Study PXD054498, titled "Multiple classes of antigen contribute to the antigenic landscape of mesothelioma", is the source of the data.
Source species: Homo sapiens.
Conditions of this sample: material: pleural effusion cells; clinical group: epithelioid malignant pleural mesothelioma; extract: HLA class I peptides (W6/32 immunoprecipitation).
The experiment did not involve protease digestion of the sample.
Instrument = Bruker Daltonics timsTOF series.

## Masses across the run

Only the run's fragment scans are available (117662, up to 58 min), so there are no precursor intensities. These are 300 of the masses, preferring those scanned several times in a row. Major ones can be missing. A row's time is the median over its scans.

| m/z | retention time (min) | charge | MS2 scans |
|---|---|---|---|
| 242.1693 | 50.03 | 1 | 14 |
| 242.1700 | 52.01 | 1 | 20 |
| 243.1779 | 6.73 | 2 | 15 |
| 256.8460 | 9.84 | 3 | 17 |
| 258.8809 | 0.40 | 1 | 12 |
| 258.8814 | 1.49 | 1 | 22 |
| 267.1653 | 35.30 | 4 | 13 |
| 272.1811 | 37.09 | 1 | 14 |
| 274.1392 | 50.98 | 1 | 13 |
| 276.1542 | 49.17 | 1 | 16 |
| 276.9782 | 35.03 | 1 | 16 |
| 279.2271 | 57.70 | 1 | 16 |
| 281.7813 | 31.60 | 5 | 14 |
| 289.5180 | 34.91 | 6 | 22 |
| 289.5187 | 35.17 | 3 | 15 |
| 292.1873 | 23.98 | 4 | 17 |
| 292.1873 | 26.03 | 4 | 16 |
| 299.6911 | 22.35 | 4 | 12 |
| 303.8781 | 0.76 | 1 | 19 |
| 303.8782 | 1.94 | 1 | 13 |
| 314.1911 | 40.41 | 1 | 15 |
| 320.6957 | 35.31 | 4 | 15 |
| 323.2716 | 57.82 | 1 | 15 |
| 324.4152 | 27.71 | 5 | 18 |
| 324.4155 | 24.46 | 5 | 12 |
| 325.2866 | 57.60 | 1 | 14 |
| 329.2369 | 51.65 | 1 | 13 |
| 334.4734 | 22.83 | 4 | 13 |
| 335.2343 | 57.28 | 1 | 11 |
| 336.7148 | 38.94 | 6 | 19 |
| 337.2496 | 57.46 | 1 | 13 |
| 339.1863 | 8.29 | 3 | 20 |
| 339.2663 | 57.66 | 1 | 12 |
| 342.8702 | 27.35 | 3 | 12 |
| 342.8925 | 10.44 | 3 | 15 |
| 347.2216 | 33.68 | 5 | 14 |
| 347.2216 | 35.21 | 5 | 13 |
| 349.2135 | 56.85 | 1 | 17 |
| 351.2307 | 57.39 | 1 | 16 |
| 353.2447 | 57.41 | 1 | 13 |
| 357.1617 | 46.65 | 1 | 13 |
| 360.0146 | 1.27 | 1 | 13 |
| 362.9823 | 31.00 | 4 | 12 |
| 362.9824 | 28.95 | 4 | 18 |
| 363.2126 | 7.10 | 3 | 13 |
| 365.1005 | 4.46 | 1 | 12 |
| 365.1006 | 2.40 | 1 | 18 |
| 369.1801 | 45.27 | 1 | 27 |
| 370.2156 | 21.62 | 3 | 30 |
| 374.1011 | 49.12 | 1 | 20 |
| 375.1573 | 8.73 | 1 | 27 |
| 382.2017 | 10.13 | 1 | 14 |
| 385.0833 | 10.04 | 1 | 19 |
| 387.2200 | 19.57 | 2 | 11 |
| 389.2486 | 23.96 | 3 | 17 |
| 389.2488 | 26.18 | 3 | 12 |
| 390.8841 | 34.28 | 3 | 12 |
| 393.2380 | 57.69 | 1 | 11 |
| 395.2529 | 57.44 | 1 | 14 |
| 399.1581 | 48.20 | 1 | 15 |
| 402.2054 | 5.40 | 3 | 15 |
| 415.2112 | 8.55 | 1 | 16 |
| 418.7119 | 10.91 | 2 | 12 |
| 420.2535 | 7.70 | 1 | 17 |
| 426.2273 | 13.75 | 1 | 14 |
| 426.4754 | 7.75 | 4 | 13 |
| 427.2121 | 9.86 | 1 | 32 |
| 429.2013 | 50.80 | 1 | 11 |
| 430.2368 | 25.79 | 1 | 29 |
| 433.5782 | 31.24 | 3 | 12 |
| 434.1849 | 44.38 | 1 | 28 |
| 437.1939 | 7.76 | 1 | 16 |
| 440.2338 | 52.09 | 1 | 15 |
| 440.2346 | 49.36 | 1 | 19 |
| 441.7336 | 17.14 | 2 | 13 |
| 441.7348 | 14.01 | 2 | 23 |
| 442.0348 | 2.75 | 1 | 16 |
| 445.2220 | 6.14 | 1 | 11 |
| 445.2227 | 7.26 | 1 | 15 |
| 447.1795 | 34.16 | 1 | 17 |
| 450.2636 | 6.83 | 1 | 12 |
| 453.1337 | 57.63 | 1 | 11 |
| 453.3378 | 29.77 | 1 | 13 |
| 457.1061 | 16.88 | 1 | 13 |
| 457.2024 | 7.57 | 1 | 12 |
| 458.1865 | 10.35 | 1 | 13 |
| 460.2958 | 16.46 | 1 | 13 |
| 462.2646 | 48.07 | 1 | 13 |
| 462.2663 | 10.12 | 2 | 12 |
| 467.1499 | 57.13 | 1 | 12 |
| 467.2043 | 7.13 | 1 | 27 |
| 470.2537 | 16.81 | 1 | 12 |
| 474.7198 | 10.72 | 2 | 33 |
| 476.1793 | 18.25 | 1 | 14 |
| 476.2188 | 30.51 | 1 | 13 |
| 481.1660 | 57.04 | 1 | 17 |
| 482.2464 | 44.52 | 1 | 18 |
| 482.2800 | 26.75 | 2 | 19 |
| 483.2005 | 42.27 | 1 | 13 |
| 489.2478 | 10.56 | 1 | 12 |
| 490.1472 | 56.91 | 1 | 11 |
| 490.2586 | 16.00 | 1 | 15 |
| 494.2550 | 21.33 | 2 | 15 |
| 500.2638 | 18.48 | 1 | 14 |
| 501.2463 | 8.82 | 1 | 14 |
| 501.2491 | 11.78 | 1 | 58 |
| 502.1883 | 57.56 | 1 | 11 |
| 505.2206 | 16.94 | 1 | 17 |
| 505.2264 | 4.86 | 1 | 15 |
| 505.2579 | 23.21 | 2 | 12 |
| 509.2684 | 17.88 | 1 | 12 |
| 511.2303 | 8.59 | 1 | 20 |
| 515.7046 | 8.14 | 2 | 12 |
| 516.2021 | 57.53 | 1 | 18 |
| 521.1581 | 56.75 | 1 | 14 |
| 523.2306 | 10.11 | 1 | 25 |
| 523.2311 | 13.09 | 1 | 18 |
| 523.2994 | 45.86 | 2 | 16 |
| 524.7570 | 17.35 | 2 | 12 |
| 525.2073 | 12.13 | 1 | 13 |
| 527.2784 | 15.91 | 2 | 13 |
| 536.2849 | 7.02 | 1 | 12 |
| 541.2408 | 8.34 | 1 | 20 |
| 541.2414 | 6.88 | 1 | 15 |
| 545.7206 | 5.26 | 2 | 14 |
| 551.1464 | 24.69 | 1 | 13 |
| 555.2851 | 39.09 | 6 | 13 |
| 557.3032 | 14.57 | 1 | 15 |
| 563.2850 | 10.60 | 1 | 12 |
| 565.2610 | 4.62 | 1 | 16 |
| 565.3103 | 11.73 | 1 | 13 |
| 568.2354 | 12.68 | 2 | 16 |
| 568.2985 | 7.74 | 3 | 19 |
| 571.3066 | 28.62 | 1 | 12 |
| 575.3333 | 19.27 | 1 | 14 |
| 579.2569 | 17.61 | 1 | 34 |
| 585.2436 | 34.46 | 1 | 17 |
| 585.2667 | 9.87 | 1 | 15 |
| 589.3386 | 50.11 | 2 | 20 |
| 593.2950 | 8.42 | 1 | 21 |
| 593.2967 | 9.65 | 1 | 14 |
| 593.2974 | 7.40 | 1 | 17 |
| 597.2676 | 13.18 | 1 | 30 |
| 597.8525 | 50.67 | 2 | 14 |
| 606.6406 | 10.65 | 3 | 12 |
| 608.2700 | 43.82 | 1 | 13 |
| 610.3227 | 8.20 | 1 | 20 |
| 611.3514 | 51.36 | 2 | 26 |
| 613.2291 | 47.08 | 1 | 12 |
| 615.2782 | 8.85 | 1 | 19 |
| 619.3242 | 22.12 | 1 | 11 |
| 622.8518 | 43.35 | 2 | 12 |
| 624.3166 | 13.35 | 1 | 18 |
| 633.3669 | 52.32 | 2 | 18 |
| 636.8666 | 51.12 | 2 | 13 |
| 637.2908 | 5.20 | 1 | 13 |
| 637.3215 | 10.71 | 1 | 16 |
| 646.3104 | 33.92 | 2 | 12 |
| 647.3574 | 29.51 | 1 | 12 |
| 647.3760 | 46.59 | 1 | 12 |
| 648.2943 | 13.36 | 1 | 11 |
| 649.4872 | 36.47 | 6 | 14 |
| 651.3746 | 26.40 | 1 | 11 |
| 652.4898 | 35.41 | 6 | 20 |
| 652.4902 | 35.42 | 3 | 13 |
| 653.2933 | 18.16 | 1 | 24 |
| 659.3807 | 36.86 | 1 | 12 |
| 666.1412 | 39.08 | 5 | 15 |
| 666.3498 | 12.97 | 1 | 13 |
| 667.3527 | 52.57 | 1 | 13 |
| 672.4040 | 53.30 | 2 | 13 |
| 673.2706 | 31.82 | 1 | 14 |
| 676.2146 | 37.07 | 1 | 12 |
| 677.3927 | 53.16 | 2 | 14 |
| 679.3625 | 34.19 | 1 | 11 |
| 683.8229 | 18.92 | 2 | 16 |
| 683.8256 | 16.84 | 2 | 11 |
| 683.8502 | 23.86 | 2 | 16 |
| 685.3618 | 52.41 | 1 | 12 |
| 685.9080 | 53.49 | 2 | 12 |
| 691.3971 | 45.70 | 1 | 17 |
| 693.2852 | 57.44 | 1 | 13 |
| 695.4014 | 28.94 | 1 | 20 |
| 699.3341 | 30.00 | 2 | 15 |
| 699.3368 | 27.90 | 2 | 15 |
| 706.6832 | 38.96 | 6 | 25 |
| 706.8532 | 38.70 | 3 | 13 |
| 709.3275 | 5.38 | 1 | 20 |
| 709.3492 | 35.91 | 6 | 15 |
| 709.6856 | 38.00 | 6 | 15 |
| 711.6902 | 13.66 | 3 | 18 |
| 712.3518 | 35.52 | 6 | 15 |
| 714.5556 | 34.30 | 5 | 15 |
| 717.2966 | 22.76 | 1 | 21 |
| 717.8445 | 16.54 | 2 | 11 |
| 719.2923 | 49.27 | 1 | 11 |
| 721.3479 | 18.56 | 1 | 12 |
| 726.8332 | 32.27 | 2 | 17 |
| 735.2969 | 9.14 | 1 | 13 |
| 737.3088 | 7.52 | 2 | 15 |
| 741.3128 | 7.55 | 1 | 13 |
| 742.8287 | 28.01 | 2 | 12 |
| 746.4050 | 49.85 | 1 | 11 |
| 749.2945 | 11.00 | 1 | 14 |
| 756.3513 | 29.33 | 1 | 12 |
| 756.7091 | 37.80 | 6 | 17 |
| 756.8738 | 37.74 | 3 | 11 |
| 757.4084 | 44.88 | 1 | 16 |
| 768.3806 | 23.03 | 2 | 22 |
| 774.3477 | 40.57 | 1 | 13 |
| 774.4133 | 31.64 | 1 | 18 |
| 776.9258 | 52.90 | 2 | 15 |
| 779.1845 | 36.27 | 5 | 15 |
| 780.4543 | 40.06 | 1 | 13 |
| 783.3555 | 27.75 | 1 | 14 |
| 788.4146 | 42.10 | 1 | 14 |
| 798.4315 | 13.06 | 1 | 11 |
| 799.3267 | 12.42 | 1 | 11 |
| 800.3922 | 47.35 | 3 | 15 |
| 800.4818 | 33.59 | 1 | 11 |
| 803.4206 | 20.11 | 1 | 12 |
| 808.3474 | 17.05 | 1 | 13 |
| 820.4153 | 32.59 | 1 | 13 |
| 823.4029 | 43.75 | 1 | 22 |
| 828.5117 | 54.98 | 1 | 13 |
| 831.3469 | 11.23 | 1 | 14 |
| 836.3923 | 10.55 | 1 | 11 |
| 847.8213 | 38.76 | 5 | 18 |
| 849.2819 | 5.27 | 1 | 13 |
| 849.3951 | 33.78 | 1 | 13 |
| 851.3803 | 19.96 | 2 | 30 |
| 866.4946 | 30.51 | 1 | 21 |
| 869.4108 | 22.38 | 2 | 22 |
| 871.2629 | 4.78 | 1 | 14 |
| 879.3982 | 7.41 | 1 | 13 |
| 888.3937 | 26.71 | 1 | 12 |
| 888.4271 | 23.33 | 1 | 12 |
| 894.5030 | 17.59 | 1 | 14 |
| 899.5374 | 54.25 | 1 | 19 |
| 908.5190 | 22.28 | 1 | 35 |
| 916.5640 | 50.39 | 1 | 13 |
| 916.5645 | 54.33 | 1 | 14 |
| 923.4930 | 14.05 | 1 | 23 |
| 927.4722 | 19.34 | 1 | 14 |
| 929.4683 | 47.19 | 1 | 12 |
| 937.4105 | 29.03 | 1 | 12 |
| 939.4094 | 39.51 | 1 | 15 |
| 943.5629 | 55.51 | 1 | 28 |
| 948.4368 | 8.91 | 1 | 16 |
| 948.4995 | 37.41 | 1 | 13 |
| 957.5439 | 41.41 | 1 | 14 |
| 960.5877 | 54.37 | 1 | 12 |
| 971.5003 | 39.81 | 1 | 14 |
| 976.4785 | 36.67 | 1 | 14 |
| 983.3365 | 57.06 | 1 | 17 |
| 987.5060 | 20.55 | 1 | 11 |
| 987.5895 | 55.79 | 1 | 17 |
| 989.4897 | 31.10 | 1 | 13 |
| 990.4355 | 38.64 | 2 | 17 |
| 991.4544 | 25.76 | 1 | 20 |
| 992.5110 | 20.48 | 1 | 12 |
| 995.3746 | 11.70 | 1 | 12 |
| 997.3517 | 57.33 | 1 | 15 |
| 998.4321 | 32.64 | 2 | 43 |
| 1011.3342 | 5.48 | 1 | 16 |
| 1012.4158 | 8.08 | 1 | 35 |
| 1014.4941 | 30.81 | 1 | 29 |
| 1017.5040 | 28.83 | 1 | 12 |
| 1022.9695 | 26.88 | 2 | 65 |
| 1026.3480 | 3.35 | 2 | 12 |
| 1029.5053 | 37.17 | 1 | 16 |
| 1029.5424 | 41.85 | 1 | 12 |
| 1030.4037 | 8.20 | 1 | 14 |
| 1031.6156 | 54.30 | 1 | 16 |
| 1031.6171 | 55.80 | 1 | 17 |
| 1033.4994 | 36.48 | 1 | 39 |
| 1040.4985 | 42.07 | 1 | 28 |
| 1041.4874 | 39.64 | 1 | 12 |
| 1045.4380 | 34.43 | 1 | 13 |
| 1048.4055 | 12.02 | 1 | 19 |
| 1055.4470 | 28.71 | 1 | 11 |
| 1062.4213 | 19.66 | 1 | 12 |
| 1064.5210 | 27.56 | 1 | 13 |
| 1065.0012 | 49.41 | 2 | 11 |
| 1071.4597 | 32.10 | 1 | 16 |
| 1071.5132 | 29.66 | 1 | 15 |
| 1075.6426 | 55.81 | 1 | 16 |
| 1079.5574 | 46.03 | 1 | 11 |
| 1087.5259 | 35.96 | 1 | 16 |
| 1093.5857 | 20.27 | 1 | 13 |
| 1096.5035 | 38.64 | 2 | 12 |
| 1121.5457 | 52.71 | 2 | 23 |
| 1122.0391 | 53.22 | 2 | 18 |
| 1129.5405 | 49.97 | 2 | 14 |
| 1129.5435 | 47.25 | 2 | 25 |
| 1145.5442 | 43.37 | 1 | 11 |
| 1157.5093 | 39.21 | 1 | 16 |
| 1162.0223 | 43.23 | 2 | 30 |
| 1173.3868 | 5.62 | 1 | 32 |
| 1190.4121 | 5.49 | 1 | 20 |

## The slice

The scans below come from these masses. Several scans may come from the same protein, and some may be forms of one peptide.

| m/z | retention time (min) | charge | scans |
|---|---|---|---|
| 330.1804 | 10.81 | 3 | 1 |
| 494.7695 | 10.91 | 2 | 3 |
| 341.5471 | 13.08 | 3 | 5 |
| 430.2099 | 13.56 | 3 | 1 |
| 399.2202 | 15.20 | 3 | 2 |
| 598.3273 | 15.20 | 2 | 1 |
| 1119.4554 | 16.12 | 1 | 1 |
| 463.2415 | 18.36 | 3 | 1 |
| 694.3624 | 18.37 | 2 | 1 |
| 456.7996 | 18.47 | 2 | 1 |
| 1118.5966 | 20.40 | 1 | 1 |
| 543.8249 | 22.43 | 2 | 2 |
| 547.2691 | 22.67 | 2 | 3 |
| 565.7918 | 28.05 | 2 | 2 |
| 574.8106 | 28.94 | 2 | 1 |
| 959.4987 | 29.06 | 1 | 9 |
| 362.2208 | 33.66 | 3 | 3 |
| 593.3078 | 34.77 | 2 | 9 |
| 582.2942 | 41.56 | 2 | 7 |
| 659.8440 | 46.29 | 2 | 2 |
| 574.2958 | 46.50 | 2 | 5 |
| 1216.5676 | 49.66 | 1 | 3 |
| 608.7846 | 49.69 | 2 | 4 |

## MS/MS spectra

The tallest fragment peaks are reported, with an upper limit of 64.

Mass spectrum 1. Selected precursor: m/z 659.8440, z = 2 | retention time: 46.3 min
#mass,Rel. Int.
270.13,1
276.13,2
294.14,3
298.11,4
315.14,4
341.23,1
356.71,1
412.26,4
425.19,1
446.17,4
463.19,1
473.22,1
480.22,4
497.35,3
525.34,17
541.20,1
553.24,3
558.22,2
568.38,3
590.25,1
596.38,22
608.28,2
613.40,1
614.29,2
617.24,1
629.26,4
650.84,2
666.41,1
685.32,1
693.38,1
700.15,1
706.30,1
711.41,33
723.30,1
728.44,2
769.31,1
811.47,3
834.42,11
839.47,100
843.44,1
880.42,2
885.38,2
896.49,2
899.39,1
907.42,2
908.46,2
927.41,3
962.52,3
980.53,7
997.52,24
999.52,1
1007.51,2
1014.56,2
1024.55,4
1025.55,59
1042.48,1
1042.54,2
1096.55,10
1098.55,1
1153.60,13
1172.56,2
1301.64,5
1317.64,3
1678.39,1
Best hit: RLAALADQWQF - 0.99
Protein: Spectrin alpha chain, non-erythrocytic 1 (SPTAN1, Q13813)
Labelled peaks: y2 (294.14), y3 (480.22), y4 (608.28), y5 (723.30), y7 (907.42), b3 (341.23), b4 (412.26), b5 (525.34), b6 (596.38), b7 (711.41), b8 (839.47), b9 (1025.55), b10 (1153.60), y2-H2O (276.13), y3-NH3 (463.19), b9-H2O (1007.51), a5 (497.35), a6 (568.38), a8 (811.47), precursor-H2O²⁺ (650.84), internal-QW (315.14), internal-DQWQ (558.22)

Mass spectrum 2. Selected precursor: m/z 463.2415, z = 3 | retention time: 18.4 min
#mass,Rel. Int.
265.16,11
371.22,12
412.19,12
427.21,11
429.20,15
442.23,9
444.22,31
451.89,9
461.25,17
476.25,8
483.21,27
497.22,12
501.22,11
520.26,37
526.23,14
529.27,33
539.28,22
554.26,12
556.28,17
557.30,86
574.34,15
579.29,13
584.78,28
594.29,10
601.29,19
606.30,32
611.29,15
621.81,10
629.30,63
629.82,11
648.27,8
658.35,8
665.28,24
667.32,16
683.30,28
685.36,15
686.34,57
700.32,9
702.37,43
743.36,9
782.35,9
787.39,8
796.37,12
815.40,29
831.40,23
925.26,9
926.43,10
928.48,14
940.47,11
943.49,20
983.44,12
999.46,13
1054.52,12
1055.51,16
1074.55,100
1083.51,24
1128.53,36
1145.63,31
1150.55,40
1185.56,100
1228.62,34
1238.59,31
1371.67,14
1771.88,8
Best hit: KEWIEEKNQAL - 0.99
Protein: Spectrin alpha chain, non-erythrocytic 1 (SPTAN1, Q13813)
Labelled peaks: y6 (702.37), y7 (831.40), b3 (444.22), b4 (557.30), b5 (686.34), b6 (815.40), b7 (943.49), b8²⁺ (529.27), b9 (1185.56), y5-NH3 (556.28), y6-NH3 (685.36), y10-NH3²⁺ (621.81), b3-NH3 (427.21), b4-H2O (539.28), b7-NH3 (926.43), b8-H2O²⁺ (520.26), b9-NH3²⁺ (584.78), b10-H2O (1238.59), a5 (658.35), a6 (787.39), internal-EWI (429.20), internal-EEKN (501.22)

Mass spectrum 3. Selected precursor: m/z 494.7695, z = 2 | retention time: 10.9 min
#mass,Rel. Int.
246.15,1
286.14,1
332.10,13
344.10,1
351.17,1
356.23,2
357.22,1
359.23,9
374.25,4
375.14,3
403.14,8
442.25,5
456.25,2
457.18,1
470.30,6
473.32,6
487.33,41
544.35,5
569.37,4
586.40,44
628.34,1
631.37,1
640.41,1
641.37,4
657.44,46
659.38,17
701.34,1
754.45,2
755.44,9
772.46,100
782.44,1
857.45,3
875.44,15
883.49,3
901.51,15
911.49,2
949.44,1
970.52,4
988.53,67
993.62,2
Best hit: SEDAVKARL - 0.99
Protein: Spectrin alpha chain, non-erythrocytic 1 (SPTAN1, Q13813)
Labelled peaks: y3 (359.23), y4 (487.33), y5 (586.40), y6 (657.44), y7 (772.46), y8 (901.51), b3 (332.10), b4 (403.14), b7 (701.34), b7²⁺ (351.17), b8 (857.45), y4-NH3 (470.30), y5-NH3 (569.37), y6-NH3 (640.41), y7-H2O (754.45), y7-NH3 (755.44), y8-H2O (883.49), y8-H2O²⁺ (442.25), a4 (375.14), precursor (988.53), internal-DAV (286.14), internal-KAR (356.23)

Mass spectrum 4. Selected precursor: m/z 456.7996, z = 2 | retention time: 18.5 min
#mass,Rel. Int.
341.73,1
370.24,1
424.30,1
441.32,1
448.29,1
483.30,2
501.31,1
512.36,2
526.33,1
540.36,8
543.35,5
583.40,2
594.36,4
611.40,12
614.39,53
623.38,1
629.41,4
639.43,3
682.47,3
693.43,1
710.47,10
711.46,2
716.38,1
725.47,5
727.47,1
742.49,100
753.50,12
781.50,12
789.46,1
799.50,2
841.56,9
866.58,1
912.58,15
Best hit: AVKARLAAL - 0.99
Protein: Spectrin alpha chain, non-erythrocytic 1 (SPTAN1, Q13813)
Labelled peaks: y5 (543.35), y6 (614.39), y7 (742.49), y8 (841.56), b4 (370.24), b5 (526.33), b6 (639.43), b7 (710.47), b8 (781.50), y7-NH3 (725.47), b7-NH3 (693.43), a7 (682.47), a8 (753.50), precursor-NH3²⁺ (448.29), precursor (912.58)

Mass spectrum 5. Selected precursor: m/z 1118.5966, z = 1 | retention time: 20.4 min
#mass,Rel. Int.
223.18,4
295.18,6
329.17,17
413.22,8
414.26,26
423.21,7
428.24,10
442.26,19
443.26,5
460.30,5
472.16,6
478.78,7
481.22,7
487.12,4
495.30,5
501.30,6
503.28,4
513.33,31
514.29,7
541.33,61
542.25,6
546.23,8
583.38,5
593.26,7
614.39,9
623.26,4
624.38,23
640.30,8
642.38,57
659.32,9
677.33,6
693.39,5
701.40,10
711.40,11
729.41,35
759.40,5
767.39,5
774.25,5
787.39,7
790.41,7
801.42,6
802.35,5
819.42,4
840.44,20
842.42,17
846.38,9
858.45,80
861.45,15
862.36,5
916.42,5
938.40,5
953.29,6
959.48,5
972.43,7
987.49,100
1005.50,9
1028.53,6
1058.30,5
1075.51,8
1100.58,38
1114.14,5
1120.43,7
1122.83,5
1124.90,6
Best hit: KEAIVTSEEL - 0.99
Protein: Spectrin alpha chain, non-erythrocytic 1 (SPTAN1, Q13813)
Labelled peaks: y6 (677.33), y7 (790.41), y8 (861.45), b4 (442.26), b5 (541.33), b6 (642.38), b7 (729.41), b8 (858.45), b9 (987.49), y6-H2O (659.32), b7-H2O (711.40), b8-H2O (840.44), a5 (513.33), a6 (614.39), precursor-H2O (1100.58), b4 isotope (443.26)

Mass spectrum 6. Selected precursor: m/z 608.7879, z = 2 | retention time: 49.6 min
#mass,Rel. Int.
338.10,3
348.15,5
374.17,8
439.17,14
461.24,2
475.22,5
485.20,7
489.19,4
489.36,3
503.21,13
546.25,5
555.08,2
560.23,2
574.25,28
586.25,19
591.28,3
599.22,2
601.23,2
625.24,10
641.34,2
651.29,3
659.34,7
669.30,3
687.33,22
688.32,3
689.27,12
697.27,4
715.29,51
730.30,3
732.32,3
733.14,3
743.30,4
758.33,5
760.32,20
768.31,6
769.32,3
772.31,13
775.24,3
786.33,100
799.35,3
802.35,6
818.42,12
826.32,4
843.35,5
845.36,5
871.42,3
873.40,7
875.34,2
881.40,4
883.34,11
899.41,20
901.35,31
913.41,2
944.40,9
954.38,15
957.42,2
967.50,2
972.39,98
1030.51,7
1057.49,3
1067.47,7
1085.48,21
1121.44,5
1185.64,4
Best hit: GEPDPEFEAIL - 0.99
Protein: Spectrin alpha chain, non-erythrocytic 1 (SPTAN1, Q13813)
Labelled peaks: y7 (818.42), y9 (1030.51), b6 (625.24), b7 (772.31), b8 (901.35), b9 (972.39), b10 (1085.48), b8-H2O (883.34), b9-H2O (954.38), b10-H2O (1067.47), a9 (944.40), a10 (1057.49), internal-FEA (348.15), internal-PEF (374.17), internal-EPDP (439.17), internal-FEAI (461.24), internal-DPEF (489.19), internal-PEFE (503.21), internal-PEFEA (574.25), internal-PDPEF (586.25), internal-PEFEAI (687.33), internal-PDPEFE (715.29)

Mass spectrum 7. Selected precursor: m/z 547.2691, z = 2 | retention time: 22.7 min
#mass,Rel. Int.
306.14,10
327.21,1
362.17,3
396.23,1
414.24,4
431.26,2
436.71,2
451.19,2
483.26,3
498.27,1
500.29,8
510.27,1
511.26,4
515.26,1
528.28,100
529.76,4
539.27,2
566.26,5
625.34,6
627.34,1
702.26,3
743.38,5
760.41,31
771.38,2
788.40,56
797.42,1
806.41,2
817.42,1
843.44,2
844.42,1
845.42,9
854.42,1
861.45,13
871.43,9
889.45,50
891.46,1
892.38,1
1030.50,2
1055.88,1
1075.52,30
Best hit: RVASNPYTW - 0.99
Protein: Spectrin alpha chain, non-erythrocytic 1 (SPTAN1, Q13813)
Labelled peaks: y2 (306.14), y4 (566.26), b3 (327.21), b4 (414.24), b5 (528.28), b6 (625.34), b7 (788.40), b8 (889.45), y3-H2O (451.19), b4-H2O (396.23), b5-H2O (510.27), b5-NH3 (511.26), b7-NH3 (771.38), b8-H2O (871.43), b8-NH3²⁺ (436.71), a5 (500.29), a7 (760.41), a8 (861.45), internal-PYT (362.17)

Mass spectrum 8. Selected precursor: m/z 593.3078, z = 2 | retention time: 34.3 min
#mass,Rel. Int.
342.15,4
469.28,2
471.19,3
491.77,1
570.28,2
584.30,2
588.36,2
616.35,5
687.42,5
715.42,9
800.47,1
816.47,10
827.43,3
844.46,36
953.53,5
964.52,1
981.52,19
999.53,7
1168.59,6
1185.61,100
Best hit: RLAQFVEHW - 0.99
Protein: Spectrin alpha chain, non-erythrocytic 1 (SPTAN1, Q13813) (or a close relative)
Labelled peaks: y2 (342.15), y3 (471.19), b4 (469.28), b5 (616.35), b6 (715.42), b7 (844.46), b8 (981.52), b7-NH3 (827.43), a5 (588.36), a6 (687.42), a7 (816.47), a8 (953.53), precursor-H2O²⁺ (584.30), precursor (1185.61)

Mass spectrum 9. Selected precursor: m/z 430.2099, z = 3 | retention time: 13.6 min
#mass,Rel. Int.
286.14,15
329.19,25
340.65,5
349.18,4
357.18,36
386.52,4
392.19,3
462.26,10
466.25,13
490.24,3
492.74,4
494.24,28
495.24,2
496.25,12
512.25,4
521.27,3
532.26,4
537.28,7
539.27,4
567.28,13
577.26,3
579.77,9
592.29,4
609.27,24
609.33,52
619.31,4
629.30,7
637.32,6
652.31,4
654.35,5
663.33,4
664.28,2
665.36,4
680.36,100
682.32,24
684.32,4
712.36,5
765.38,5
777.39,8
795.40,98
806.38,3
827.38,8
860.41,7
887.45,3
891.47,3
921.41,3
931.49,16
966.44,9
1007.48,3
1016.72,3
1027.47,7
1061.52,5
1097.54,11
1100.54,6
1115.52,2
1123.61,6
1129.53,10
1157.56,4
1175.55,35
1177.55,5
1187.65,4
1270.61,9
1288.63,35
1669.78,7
Best hit: REAHDAFRSSL - 0.90
Protein: Spectrin alpha chain, non-erythrocytic 1 (SPTAN1, Q13813)
Labelled peaks: y4 (462.26), y5 (609.33), y6 (680.36), y7 (795.40), b2 (286.14), b3 (357.18), b4 (494.24), b5 (609.27), b6²⁺ (340.65), b7 (827.38), b10 (1157.56), y5-NH3 (592.29), y6-NH3 (663.33), y7-H2O (777.39), y10-NH3 (1115.52), b8-NH3 (966.44), a3 (329.19), a4 (466.25), a10 (1129.53), precursor (1288.63), internal-DAFR (490.24), b4 isotope (495.24)

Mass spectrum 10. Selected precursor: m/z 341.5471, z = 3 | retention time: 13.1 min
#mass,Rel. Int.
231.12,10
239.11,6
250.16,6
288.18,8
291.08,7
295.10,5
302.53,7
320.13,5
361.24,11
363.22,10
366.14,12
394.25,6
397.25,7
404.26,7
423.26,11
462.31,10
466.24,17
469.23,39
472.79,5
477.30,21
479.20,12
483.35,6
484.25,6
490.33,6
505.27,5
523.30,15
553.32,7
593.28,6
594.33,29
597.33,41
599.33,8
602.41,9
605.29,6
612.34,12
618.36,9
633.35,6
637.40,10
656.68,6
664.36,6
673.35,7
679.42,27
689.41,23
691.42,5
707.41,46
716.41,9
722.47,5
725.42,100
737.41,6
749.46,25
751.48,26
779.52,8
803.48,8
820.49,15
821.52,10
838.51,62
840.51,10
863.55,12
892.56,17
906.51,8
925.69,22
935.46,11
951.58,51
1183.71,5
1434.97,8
Best hit: ALLKKHEAL - 0.99
Protein: Spectrin alpha chain, non-erythrocytic 1 (SPTAN1, Q13813)
Labelled peaks: y4 (469.23), y5 (597.33), y6 (725.42), y6²⁺ (363.22), y7 (838.51), y8 (951.58), b7 (820.49), y6-H2O (707.41), b7-NH3 (803.48), internal-KKH (394.25), internal-KHEA (466.24), internal-LLKK (483.35), internal-KKHE (523.30)

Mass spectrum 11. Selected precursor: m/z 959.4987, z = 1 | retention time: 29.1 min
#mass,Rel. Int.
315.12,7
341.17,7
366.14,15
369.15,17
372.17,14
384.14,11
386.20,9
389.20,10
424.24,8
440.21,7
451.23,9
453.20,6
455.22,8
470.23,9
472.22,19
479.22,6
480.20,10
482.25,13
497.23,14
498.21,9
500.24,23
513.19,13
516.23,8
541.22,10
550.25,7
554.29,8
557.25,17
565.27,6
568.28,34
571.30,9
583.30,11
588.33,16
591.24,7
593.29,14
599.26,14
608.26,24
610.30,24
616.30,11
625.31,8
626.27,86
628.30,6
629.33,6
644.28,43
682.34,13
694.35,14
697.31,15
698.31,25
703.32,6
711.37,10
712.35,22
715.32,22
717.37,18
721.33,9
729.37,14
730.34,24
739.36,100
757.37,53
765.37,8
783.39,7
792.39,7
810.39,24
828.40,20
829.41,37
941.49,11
Best hit: LEEQGSIAL - 0.99
Protein: Spectrin alpha chain, non-erythrocytic 1 (SPTAN1, Q13813)
Labelled peaks: y6 (588.33), y7 (717.37), b3 (372.17), b4 (500.24), b5 (557.25), b6 (644.28), b7 (757.37), b8 (828.40), y6-NH3 (571.30), b6-H2O (626.27), b7-H2O (739.36), b8-H2O (810.39), a6 (616.30), a7 (729.37), precursor-H2O (941.49), internal-EQG (315.12), internal-QGSI (386.20)

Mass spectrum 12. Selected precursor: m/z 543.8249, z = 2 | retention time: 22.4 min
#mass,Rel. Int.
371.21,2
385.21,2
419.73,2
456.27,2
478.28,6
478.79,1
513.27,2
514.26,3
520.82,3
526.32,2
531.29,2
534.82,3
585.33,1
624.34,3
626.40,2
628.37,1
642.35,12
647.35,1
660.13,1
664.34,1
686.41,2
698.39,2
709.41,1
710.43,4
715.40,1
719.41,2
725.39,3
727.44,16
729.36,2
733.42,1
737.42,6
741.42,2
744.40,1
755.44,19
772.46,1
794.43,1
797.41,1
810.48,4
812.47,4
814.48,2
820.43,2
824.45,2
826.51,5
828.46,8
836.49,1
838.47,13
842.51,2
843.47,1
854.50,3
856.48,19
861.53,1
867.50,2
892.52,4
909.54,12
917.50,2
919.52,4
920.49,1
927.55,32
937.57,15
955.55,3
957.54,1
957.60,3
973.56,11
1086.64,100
Best hit: EVREKLTVL - 0.99
Protein: Spectrin alpha chain, non-erythrocytic 1 (SPTAN1, Q13813)
Labelled peaks: y8 (957.60), b3 (385.21), b4 (514.26), b5 (642.35), b6 (755.44), b7 (856.48), b8 (955.55), b8²⁺ (478.28), b5-H2O (624.34), b6-H2O (737.42), b7-H2O (838.47), b7-H2O²⁺ (419.73), a6 (727.44), a8 (927.55), precursor-H2O²⁺ (534.82), precursor (1086.64)

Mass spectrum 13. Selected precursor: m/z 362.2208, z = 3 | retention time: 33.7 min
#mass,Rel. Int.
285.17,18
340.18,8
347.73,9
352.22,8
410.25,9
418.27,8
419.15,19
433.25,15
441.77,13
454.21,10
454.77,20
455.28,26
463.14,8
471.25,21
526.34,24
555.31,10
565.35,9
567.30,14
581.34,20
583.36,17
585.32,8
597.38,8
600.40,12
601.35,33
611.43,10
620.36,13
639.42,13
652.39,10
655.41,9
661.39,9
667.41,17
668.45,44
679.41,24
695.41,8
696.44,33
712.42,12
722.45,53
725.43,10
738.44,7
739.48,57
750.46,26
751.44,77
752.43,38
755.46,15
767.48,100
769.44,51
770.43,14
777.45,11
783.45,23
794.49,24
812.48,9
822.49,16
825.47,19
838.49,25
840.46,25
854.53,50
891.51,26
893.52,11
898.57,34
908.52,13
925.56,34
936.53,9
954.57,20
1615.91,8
Best hit: WQRLKGLAL - 0.90
Protein: Spectrin alpha chain, non-erythrocytic 1 (SPTAN1, Q13813)
Labelled peaks: y8 (898.57), b3 (471.25), b5 (712.42), b6 (769.44), b7²⁺ (441.77), y6-NH3 (597.38), b3-NH3 (454.21), b4-NH3 (567.30), b5-NH3 (695.41), b6-H2O (751.44), b6-NH3 (752.43), b7-NH3²⁺ (433.25), b8-NH3 (936.53), internal-QRLK (526.34), b6 isotope (770.43)

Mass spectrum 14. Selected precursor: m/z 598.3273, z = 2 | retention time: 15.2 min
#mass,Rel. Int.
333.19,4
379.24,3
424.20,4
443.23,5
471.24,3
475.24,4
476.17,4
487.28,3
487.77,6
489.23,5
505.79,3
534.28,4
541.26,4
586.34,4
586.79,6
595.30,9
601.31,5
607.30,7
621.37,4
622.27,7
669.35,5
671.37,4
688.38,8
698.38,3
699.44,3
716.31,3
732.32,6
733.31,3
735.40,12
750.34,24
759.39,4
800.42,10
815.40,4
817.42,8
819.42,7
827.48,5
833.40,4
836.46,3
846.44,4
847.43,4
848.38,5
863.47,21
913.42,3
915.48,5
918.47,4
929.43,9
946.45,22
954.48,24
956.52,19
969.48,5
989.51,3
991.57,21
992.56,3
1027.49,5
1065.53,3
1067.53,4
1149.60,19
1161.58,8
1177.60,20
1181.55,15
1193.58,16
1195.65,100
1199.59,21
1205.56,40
Best hit: KLHELNQKW - 0.99
Protein: Spectrin alpha chain, non-erythrocytic 1 (SPTAN1, Q13813)
Labelled peaks: y2 (333.19), y5 (688.38), y6 (817.42), y7 (954.48), y8²⁺ (534.28), b3 (379.24), b5 (621.37), b6 (735.40), b7 (863.47), b8 (991.57), y3-H2O (443.23), b7-NH3 (846.44), b8-H2O²⁺ (487.28), b8-NH3²⁺ (487.77), precursor (1195.65), b7-NH3 isotope (847.43), b8 isotope (992.56)

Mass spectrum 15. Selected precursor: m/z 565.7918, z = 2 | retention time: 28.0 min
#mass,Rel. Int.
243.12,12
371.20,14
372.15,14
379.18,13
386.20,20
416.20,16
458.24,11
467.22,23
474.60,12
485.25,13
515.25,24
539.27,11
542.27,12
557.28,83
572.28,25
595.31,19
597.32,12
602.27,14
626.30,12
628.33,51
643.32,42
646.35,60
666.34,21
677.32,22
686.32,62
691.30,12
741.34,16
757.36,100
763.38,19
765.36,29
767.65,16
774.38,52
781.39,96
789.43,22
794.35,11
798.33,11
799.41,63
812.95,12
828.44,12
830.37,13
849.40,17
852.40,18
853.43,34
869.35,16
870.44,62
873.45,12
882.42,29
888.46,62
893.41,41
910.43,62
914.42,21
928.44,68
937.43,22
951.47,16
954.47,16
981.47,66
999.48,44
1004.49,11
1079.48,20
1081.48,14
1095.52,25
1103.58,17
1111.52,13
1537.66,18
Best hit: ELNQKWEAL - 0.99
Protein: Spectrin alpha chain, non-erythrocytic 1 (SPTAN1, Q13813)
Labelled peaks: y5 (646.35), y6 (774.38), y7 (888.46), b4 (485.25), b6 (799.41), b7 (928.44), b8 (999.48), y5-H2O (628.33), y6-NH3 (757.36), y7-H2O (870.44), b4-H2O (467.22), b5-H2O (595.31), b6-H2O (781.39), b7-H2O (910.43), b8-H2O (981.47), precursor-NH3²⁺ (557.28), internal-NQK (371.20), internal-QKWE (572.28)

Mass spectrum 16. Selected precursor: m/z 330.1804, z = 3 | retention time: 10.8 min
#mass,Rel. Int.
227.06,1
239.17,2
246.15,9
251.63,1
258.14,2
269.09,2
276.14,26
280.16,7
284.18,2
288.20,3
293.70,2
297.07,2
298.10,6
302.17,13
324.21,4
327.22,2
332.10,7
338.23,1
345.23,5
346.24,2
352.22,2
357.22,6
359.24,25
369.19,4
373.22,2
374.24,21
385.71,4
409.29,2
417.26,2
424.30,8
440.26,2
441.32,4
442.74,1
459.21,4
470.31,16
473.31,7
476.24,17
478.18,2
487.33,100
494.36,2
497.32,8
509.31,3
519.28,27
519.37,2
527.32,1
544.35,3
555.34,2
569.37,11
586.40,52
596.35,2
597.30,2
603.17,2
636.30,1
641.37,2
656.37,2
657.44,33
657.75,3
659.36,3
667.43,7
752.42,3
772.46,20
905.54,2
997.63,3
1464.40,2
Same neutral mass as scan 3, at another charge and at about the same time. Recurring here: scan 3's b3, y3, y4, y5, y6 and y7.
Best hit: SEDAVKARL - 0.99
Protein: Spectrin alpha chain, non-erythrocytic 1 (SPTAN1, Q13813)
Labelled peaks: y2 (288.20), y3 (359.24), y4 (487.33), y5 (586.40), y5²⁺ (293.70), y6 (657.44), y7 (772.46), b3 (332.10), y4-NH3 (470.31), y5-NH3 (569.37), y8-NH3²⁺ (442.74)

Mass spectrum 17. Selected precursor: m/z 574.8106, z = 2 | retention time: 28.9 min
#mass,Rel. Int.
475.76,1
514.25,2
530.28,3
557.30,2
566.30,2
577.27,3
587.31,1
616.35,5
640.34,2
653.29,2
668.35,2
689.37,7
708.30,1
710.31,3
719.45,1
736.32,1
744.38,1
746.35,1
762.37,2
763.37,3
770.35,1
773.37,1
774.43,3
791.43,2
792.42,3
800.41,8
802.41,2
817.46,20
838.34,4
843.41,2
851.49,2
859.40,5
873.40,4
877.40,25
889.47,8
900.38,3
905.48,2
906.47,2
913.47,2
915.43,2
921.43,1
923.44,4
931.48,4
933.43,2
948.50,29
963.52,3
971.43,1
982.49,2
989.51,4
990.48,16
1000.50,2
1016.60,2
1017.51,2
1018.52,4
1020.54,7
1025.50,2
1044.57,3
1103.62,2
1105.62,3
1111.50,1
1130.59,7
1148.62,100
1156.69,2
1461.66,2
Best hit: SLMKRWSQL - 0.99
Protein: Spectrin alpha chain, non-erythrocytic 1 (SPTAN1, Q13813)
Labelled peaks: y5 (689.37), y6 (817.46), y7 (948.50), b5 (616.35), b7 (889.47), b8 (1017.51), y7-NH3 (931.48), y8-NH3 (1044.57), b8-NH3 (1000.50), a8 (989.51), precursor-NH3²⁺ (566.30), precursor (1148.62)

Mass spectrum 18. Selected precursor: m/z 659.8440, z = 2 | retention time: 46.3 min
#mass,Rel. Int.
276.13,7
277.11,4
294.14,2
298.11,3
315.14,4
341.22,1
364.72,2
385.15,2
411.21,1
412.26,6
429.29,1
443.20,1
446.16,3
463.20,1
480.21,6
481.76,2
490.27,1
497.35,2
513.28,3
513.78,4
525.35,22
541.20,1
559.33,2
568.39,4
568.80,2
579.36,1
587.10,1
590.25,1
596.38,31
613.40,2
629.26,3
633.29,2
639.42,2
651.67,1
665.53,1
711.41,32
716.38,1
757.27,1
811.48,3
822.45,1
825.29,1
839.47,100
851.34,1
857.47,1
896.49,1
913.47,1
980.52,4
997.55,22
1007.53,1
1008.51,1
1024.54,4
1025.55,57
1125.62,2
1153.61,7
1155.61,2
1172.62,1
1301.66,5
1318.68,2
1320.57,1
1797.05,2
The same precursor as scan 1 and at about the same time. Shared peaks include that scan's b5, b6, b7, b8, b9, b10, y2 and y3.
Best hit: RLAALADQWQF - 0.99
Protein: Spectrin alpha chain, non-erythrocytic 1 (SPTAN1, Q13813)
Labelled peaks: y2 (294.14), y3 (480.21), b3 (341.22), b4 (412.26), b5 (525.35), b6 (596.38), b7 (711.41), b8 (839.47), b9 (1025.55), b9²⁺ (513.28), b10 (1153.61), y2-H2O (276.13), y2-NH3 (277.11), y3-NH3 (463.20), b6-NH3 (579.36), b8-NH3 (822.45), b9-H2O (1007.53), b9-NH3 (1008.51), b10-NH3²⁺ (568.80), a5 (497.35), a6 (568.39), a8 (811.48), a9 (997.55), precursor (1318.68), internal-QW (315.14), internal-QWQ (443.20)

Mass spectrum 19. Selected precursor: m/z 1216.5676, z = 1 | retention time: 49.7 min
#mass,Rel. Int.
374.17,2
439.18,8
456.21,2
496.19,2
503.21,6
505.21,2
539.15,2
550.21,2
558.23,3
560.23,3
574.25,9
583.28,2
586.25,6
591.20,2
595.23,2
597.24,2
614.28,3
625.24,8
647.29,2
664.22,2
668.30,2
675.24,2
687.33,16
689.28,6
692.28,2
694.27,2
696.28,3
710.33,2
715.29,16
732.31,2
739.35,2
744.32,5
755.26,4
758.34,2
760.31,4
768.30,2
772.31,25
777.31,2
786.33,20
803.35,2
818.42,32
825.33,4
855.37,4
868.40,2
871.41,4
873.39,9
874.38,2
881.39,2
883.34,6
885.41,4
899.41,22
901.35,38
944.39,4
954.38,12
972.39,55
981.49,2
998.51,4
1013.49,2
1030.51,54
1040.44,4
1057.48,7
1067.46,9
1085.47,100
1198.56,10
Same neutral mass as scan 6, in a different charge state and at about the same time. The peaks in common include scan 6's b6, b7, b8, b9, b10, y7 and y9.
Best hit: GEPDPEFEAIL - 0.99
Protein: Spectrin alpha chain, non-erythrocytic 1 (SPTAN1, Q13813)
Labelled peaks: y7 (818.42), y9 (1030.51), b6 (625.24), b7 (772.31), b8 (901.35), b9 (972.39), b10 (1085.47), b8-H2O (883.34), b9-H2O (954.38), b10-H2O (1067.46), a6 (597.24), a7 (744.32), a9 (944.39), a10 (1057.48), precursor-H2O (1198.56), internal-PEF (374.17), internal-EPDP (439.18), internal-PEFE (503.21), internal-PEFEA (574.25), internal-PDPEF (586.25), internal-PEFEAI (687.33), internal-PDPEFE (715.29)

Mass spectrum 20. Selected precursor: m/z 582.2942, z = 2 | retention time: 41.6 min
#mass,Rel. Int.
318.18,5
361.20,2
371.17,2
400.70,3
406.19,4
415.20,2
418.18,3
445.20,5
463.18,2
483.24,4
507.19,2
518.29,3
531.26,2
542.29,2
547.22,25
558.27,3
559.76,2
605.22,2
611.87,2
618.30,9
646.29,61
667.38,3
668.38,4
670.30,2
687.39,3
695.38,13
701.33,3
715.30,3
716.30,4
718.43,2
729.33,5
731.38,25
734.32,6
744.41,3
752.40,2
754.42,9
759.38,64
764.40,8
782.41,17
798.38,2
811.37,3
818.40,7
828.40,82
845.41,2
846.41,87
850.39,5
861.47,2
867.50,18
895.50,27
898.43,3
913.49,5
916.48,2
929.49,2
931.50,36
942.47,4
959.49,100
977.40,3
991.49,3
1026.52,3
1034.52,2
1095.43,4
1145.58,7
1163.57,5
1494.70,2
Best hit: RM(ox)NEVISLW - 0.99
Protein: Spectrin alpha chain, non-erythrocytic 1 (SPTAN1, Q13813)
Labelled peaks: y2 (318.18), y4 (518.29), b3 (418.18), b4 (547.22), b5 (646.29), b6 (759.38), b7 (846.41), b8 (959.49), b6-CH4SO (695.38), b7-CH4SO (782.41), b7-H2O (828.40), b7-NH3²⁺ (415.20), b8-CH4SO (895.50), b8-NH3 (942.47), a5 (618.30), a6 (731.38), a7 (818.40), a8 (931.50), precursor (1163.57)

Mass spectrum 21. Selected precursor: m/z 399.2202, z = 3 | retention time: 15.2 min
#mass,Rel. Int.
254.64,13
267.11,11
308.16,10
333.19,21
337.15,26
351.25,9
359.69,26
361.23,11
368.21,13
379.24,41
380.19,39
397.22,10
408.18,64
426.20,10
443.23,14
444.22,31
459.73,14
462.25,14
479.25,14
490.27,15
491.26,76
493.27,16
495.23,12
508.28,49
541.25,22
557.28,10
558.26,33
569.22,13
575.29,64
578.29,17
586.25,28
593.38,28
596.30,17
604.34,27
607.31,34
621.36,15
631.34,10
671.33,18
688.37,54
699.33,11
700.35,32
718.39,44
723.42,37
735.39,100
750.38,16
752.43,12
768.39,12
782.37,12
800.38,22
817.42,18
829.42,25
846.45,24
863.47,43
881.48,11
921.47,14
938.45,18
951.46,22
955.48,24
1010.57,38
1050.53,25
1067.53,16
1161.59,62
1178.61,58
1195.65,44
The same neutral mass as scan 14, at another charge and at about the same time. Shared peaks include scan 14's b3, b5, b7, y2, y5 and y6.
Best hit: KLHELNQKW - 0.99
Protein: Spectrin alpha chain, non-erythrocytic 1 (SPTAN1, Q13813)
Labelled peaks: y2 (333.19), y4 (575.29), y5 (688.37), y6 (817.42), b3 (379.24), b4 (508.28), b4²⁺ (254.64), b5 (621.36), b6²⁺ (368.21), b7 (863.47), y3-H2O (443.23), y3-NH3 (444.22), y4-H2O (557.28), y4-NH3 (558.26), y5-NH3 (671.33), y6-NH3 (800.38), y8-NH3 (1050.53), b3-H2O (361.23), b4-H2O (490.27), b4-NH3 (491.26), b5-NH3 (604.34), b6-NH3 (718.39), b6-NH3²⁺ (359.69), b7-NH3 (846.45), a3 (351.25), a5 (593.38), precursor (1195.65), internal-HE (267.11), internal-LHE (380.19), internal-LHEL (493.27)

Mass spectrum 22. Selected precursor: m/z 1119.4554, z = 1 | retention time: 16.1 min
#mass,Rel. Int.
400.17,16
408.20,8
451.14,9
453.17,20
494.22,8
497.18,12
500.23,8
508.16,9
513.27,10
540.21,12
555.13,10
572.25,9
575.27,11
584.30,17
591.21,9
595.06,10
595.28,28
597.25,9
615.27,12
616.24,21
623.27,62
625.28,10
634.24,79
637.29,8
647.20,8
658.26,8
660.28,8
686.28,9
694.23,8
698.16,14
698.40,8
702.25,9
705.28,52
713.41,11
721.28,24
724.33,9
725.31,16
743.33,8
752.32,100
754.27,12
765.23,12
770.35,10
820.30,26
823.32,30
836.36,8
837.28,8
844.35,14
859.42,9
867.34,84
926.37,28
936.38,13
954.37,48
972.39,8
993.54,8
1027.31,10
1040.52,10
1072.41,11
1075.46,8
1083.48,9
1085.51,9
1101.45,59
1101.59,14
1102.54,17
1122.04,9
Best hit: GEIDAHEDSF - 0.99
Protein: Spectrin alpha chain, non-erythrocytic 1 (SPTAN1, Q13813)
Labelled peaks: y4 (497.18), y5 (634.24), y6 (705.28), y7 (820.30), b6 (623.27), b7 (752.32), b8 (867.34), b9 (954.37), y5-H2O (616.24), a6 (595.28), a7 (724.33), a9 (926.37), precursor-H2O (1101.45), internal-DAHE (453.17)

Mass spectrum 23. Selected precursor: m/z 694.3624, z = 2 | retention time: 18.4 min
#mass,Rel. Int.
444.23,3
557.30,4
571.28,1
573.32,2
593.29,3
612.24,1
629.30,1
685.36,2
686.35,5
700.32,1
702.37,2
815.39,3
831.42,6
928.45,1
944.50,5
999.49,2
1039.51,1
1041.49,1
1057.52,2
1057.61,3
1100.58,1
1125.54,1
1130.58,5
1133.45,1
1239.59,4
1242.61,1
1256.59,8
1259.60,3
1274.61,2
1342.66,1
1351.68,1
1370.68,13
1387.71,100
The same neutral mass as scan 2, in a different charge state and at about the same time. Shared peaks include scan 2's b3, b4, b5, b6, y6 and y7.
Best hit: KEWIEEKNQAL - 0.99
Protein: Spectrin alpha chain, non-erythrocytic 1 (SPTAN1, Q13813)
Labelled peaks: y6 (702.37), y7 (831.42), y8 (944.50), y9 (1130.58), b3 (444.23), b4 (557.30), b5 (686.35), b6 (815.39), b8 (1057.52), b9²⁺ (593.29), y10-NH3 (1242.61), b8-H2O (1039.51), b10-NH3 (1239.59), precursor-H2O²⁺ (685.36), precursor (1387.71)

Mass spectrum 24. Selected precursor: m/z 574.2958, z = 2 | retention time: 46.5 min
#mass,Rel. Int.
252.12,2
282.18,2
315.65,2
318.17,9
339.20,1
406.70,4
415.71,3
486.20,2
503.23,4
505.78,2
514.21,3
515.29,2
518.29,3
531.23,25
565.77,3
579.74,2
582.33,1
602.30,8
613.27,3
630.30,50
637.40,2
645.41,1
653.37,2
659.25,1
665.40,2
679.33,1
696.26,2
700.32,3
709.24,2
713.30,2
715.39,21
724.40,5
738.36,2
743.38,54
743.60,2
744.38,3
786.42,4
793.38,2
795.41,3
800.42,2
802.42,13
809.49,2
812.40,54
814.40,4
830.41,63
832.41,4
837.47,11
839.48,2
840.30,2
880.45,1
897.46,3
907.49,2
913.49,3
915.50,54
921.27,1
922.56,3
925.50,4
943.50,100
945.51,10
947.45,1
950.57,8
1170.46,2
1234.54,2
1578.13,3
Against scan 20, the neutral mass is about 16.00 Da lighter. Shared peaks include scan 20's y2 and y4. Moved by the same mass: that scan's b4 to 531.23, b5 to 630.30, b6 to 743.38, b7 to 830.41, b8 to 943.50.
Best hit: RMNEVISLW - 0.99
Protein: Spectrin alpha chain, non-erythrocytic 1 (SPTAN1, Q13813)
Labelled peaks: y2 (318.17), y4 (518.29), b4 (531.23), b5 (630.30), b5²⁺ (315.65), b6 (743.38), b7 (830.41), b7²⁺ (415.71), b8 (943.50), b4-NH3 (514.21), b5-NH3 (613.27), b7-H2O (812.40), b7-H2O²⁺ (406.70), b8-H2O (925.50), a4 (503.23), a5 (602.30), a6 (715.39), a7 (802.42), a8 (915.50), precursor-NH3²⁺ (565.77), b6 isotope (744.38)

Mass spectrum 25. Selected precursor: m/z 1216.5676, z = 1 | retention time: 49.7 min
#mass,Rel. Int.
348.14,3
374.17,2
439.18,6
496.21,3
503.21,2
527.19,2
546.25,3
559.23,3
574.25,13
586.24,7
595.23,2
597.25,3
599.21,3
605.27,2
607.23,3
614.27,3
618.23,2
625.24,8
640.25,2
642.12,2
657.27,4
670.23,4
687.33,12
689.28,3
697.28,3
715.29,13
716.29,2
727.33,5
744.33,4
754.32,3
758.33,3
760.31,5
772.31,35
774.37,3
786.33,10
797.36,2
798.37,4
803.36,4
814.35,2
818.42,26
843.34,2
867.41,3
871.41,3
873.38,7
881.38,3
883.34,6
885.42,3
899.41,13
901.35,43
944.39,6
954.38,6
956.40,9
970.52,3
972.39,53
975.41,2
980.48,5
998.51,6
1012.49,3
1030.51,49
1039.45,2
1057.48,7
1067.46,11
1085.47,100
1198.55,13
Same precursor as scan 19 and at about the same time. The peaks in common include scan 19's b6, b7, b8, b9, b10, y7 and y9.
Best hit: GEPDPEFEAIL - 0.99
Protein: Spectrin alpha chain, non-erythrocytic 1 (SPTAN1, Q13813)
Labelled peaks: y7 (818.42), y9 (1030.51), b5 (496.21), b6 (625.24), b7 (772.31), b8 (901.35), b9 (972.39), b10 (1085.47), y9-H2O (1012.49), b6-H2O (607.23), b8-H2O (883.34), b9-H2O (954.38), b10-H2O (1067.46), a6 (597.25), a7 (744.33), a9 (944.39), a10 (1057.48), precursor-H2O (1198.55), internal-PEF (374.17), internal-EPDP (439.18), internal-PEFE (503.21), internal-PEFEA (574.25), internal-PDPEF (586.24), internal-PEFEAI (687.33), internal-PDPEFE (715.29), internal-PDPEFE isotope (716.29)

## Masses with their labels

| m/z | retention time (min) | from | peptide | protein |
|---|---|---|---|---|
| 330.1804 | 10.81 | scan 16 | SEDAVKARL | SPTAN1 |
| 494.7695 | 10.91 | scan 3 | SEDAVKARL | SPTAN1 |
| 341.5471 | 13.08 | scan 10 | ALLKKHEAL | SPTAN1 |
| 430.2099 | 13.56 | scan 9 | REAHDAFRSSL | SPTAN1 |
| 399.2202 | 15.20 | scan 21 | KLHELNQKW | SPTAN1 |
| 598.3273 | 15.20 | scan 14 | KLHELNQKW | SPTAN1 |
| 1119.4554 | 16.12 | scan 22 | GEIDAHEDSF | SPTAN1 |
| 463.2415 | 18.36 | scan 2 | KEWIEEKNQAL | SPTAN1 |
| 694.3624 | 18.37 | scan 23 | KEWIEEKNQAL | SPTAN1 |
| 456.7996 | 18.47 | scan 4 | AVKARLAAL | SPTAN1 |
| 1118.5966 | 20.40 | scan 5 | KEAIVTSEEL | SPTAN1 |
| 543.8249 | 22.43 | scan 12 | EVREKLTVL | SPTAN1 |
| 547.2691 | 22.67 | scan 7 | RVASNPYTW | SPTAN1 |
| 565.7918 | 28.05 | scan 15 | ELNQKWEAL | SPTAN1 |
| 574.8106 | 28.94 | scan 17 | SLMKRWSQL | SPTAN1 |
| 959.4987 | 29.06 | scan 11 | LEEQGSIAL | SPTAN1 |
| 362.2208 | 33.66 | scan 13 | WQRLKGLAL | SPTAN1 |
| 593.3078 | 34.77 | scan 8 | RLAQFVEHW | SPTAN1 (or a close relative) |
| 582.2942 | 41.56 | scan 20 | RM(ox)NEVISLW | SPTAN1 |
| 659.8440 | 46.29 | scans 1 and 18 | RLAALADQWQF | SPTAN1 |
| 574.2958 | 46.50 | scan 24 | RMNEVISLW | SPTAN1 |
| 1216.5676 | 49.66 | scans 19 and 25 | GEPDPEFEAIL | SPTAN1 |
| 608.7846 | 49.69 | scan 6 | GEPDPEFEAIL | SPTAN1 |

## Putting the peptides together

- Scans 1, 2, 3, 4, 5, 6, 7, 8, 9, 10, 11, 12, 13, 14, 15, 16, 17, 18, 19, 20, 21, 22, 23, 24 and 25: 18 peptides of Spectrin alpha chain, non-erythrocytic 1 (SPTAN1, Q13813). These scans cover residues 168-177, 237-245, 408-417, 437-445, 652-660, 864-875, 927-935, 1036-1044, 1246-1256, 1625-1642, 1844-1852, 2060-2068, 2130-2140, 2161-2169 and 2365-2375 of its 2472 residues. 1 of the peptides could also come from a close relative.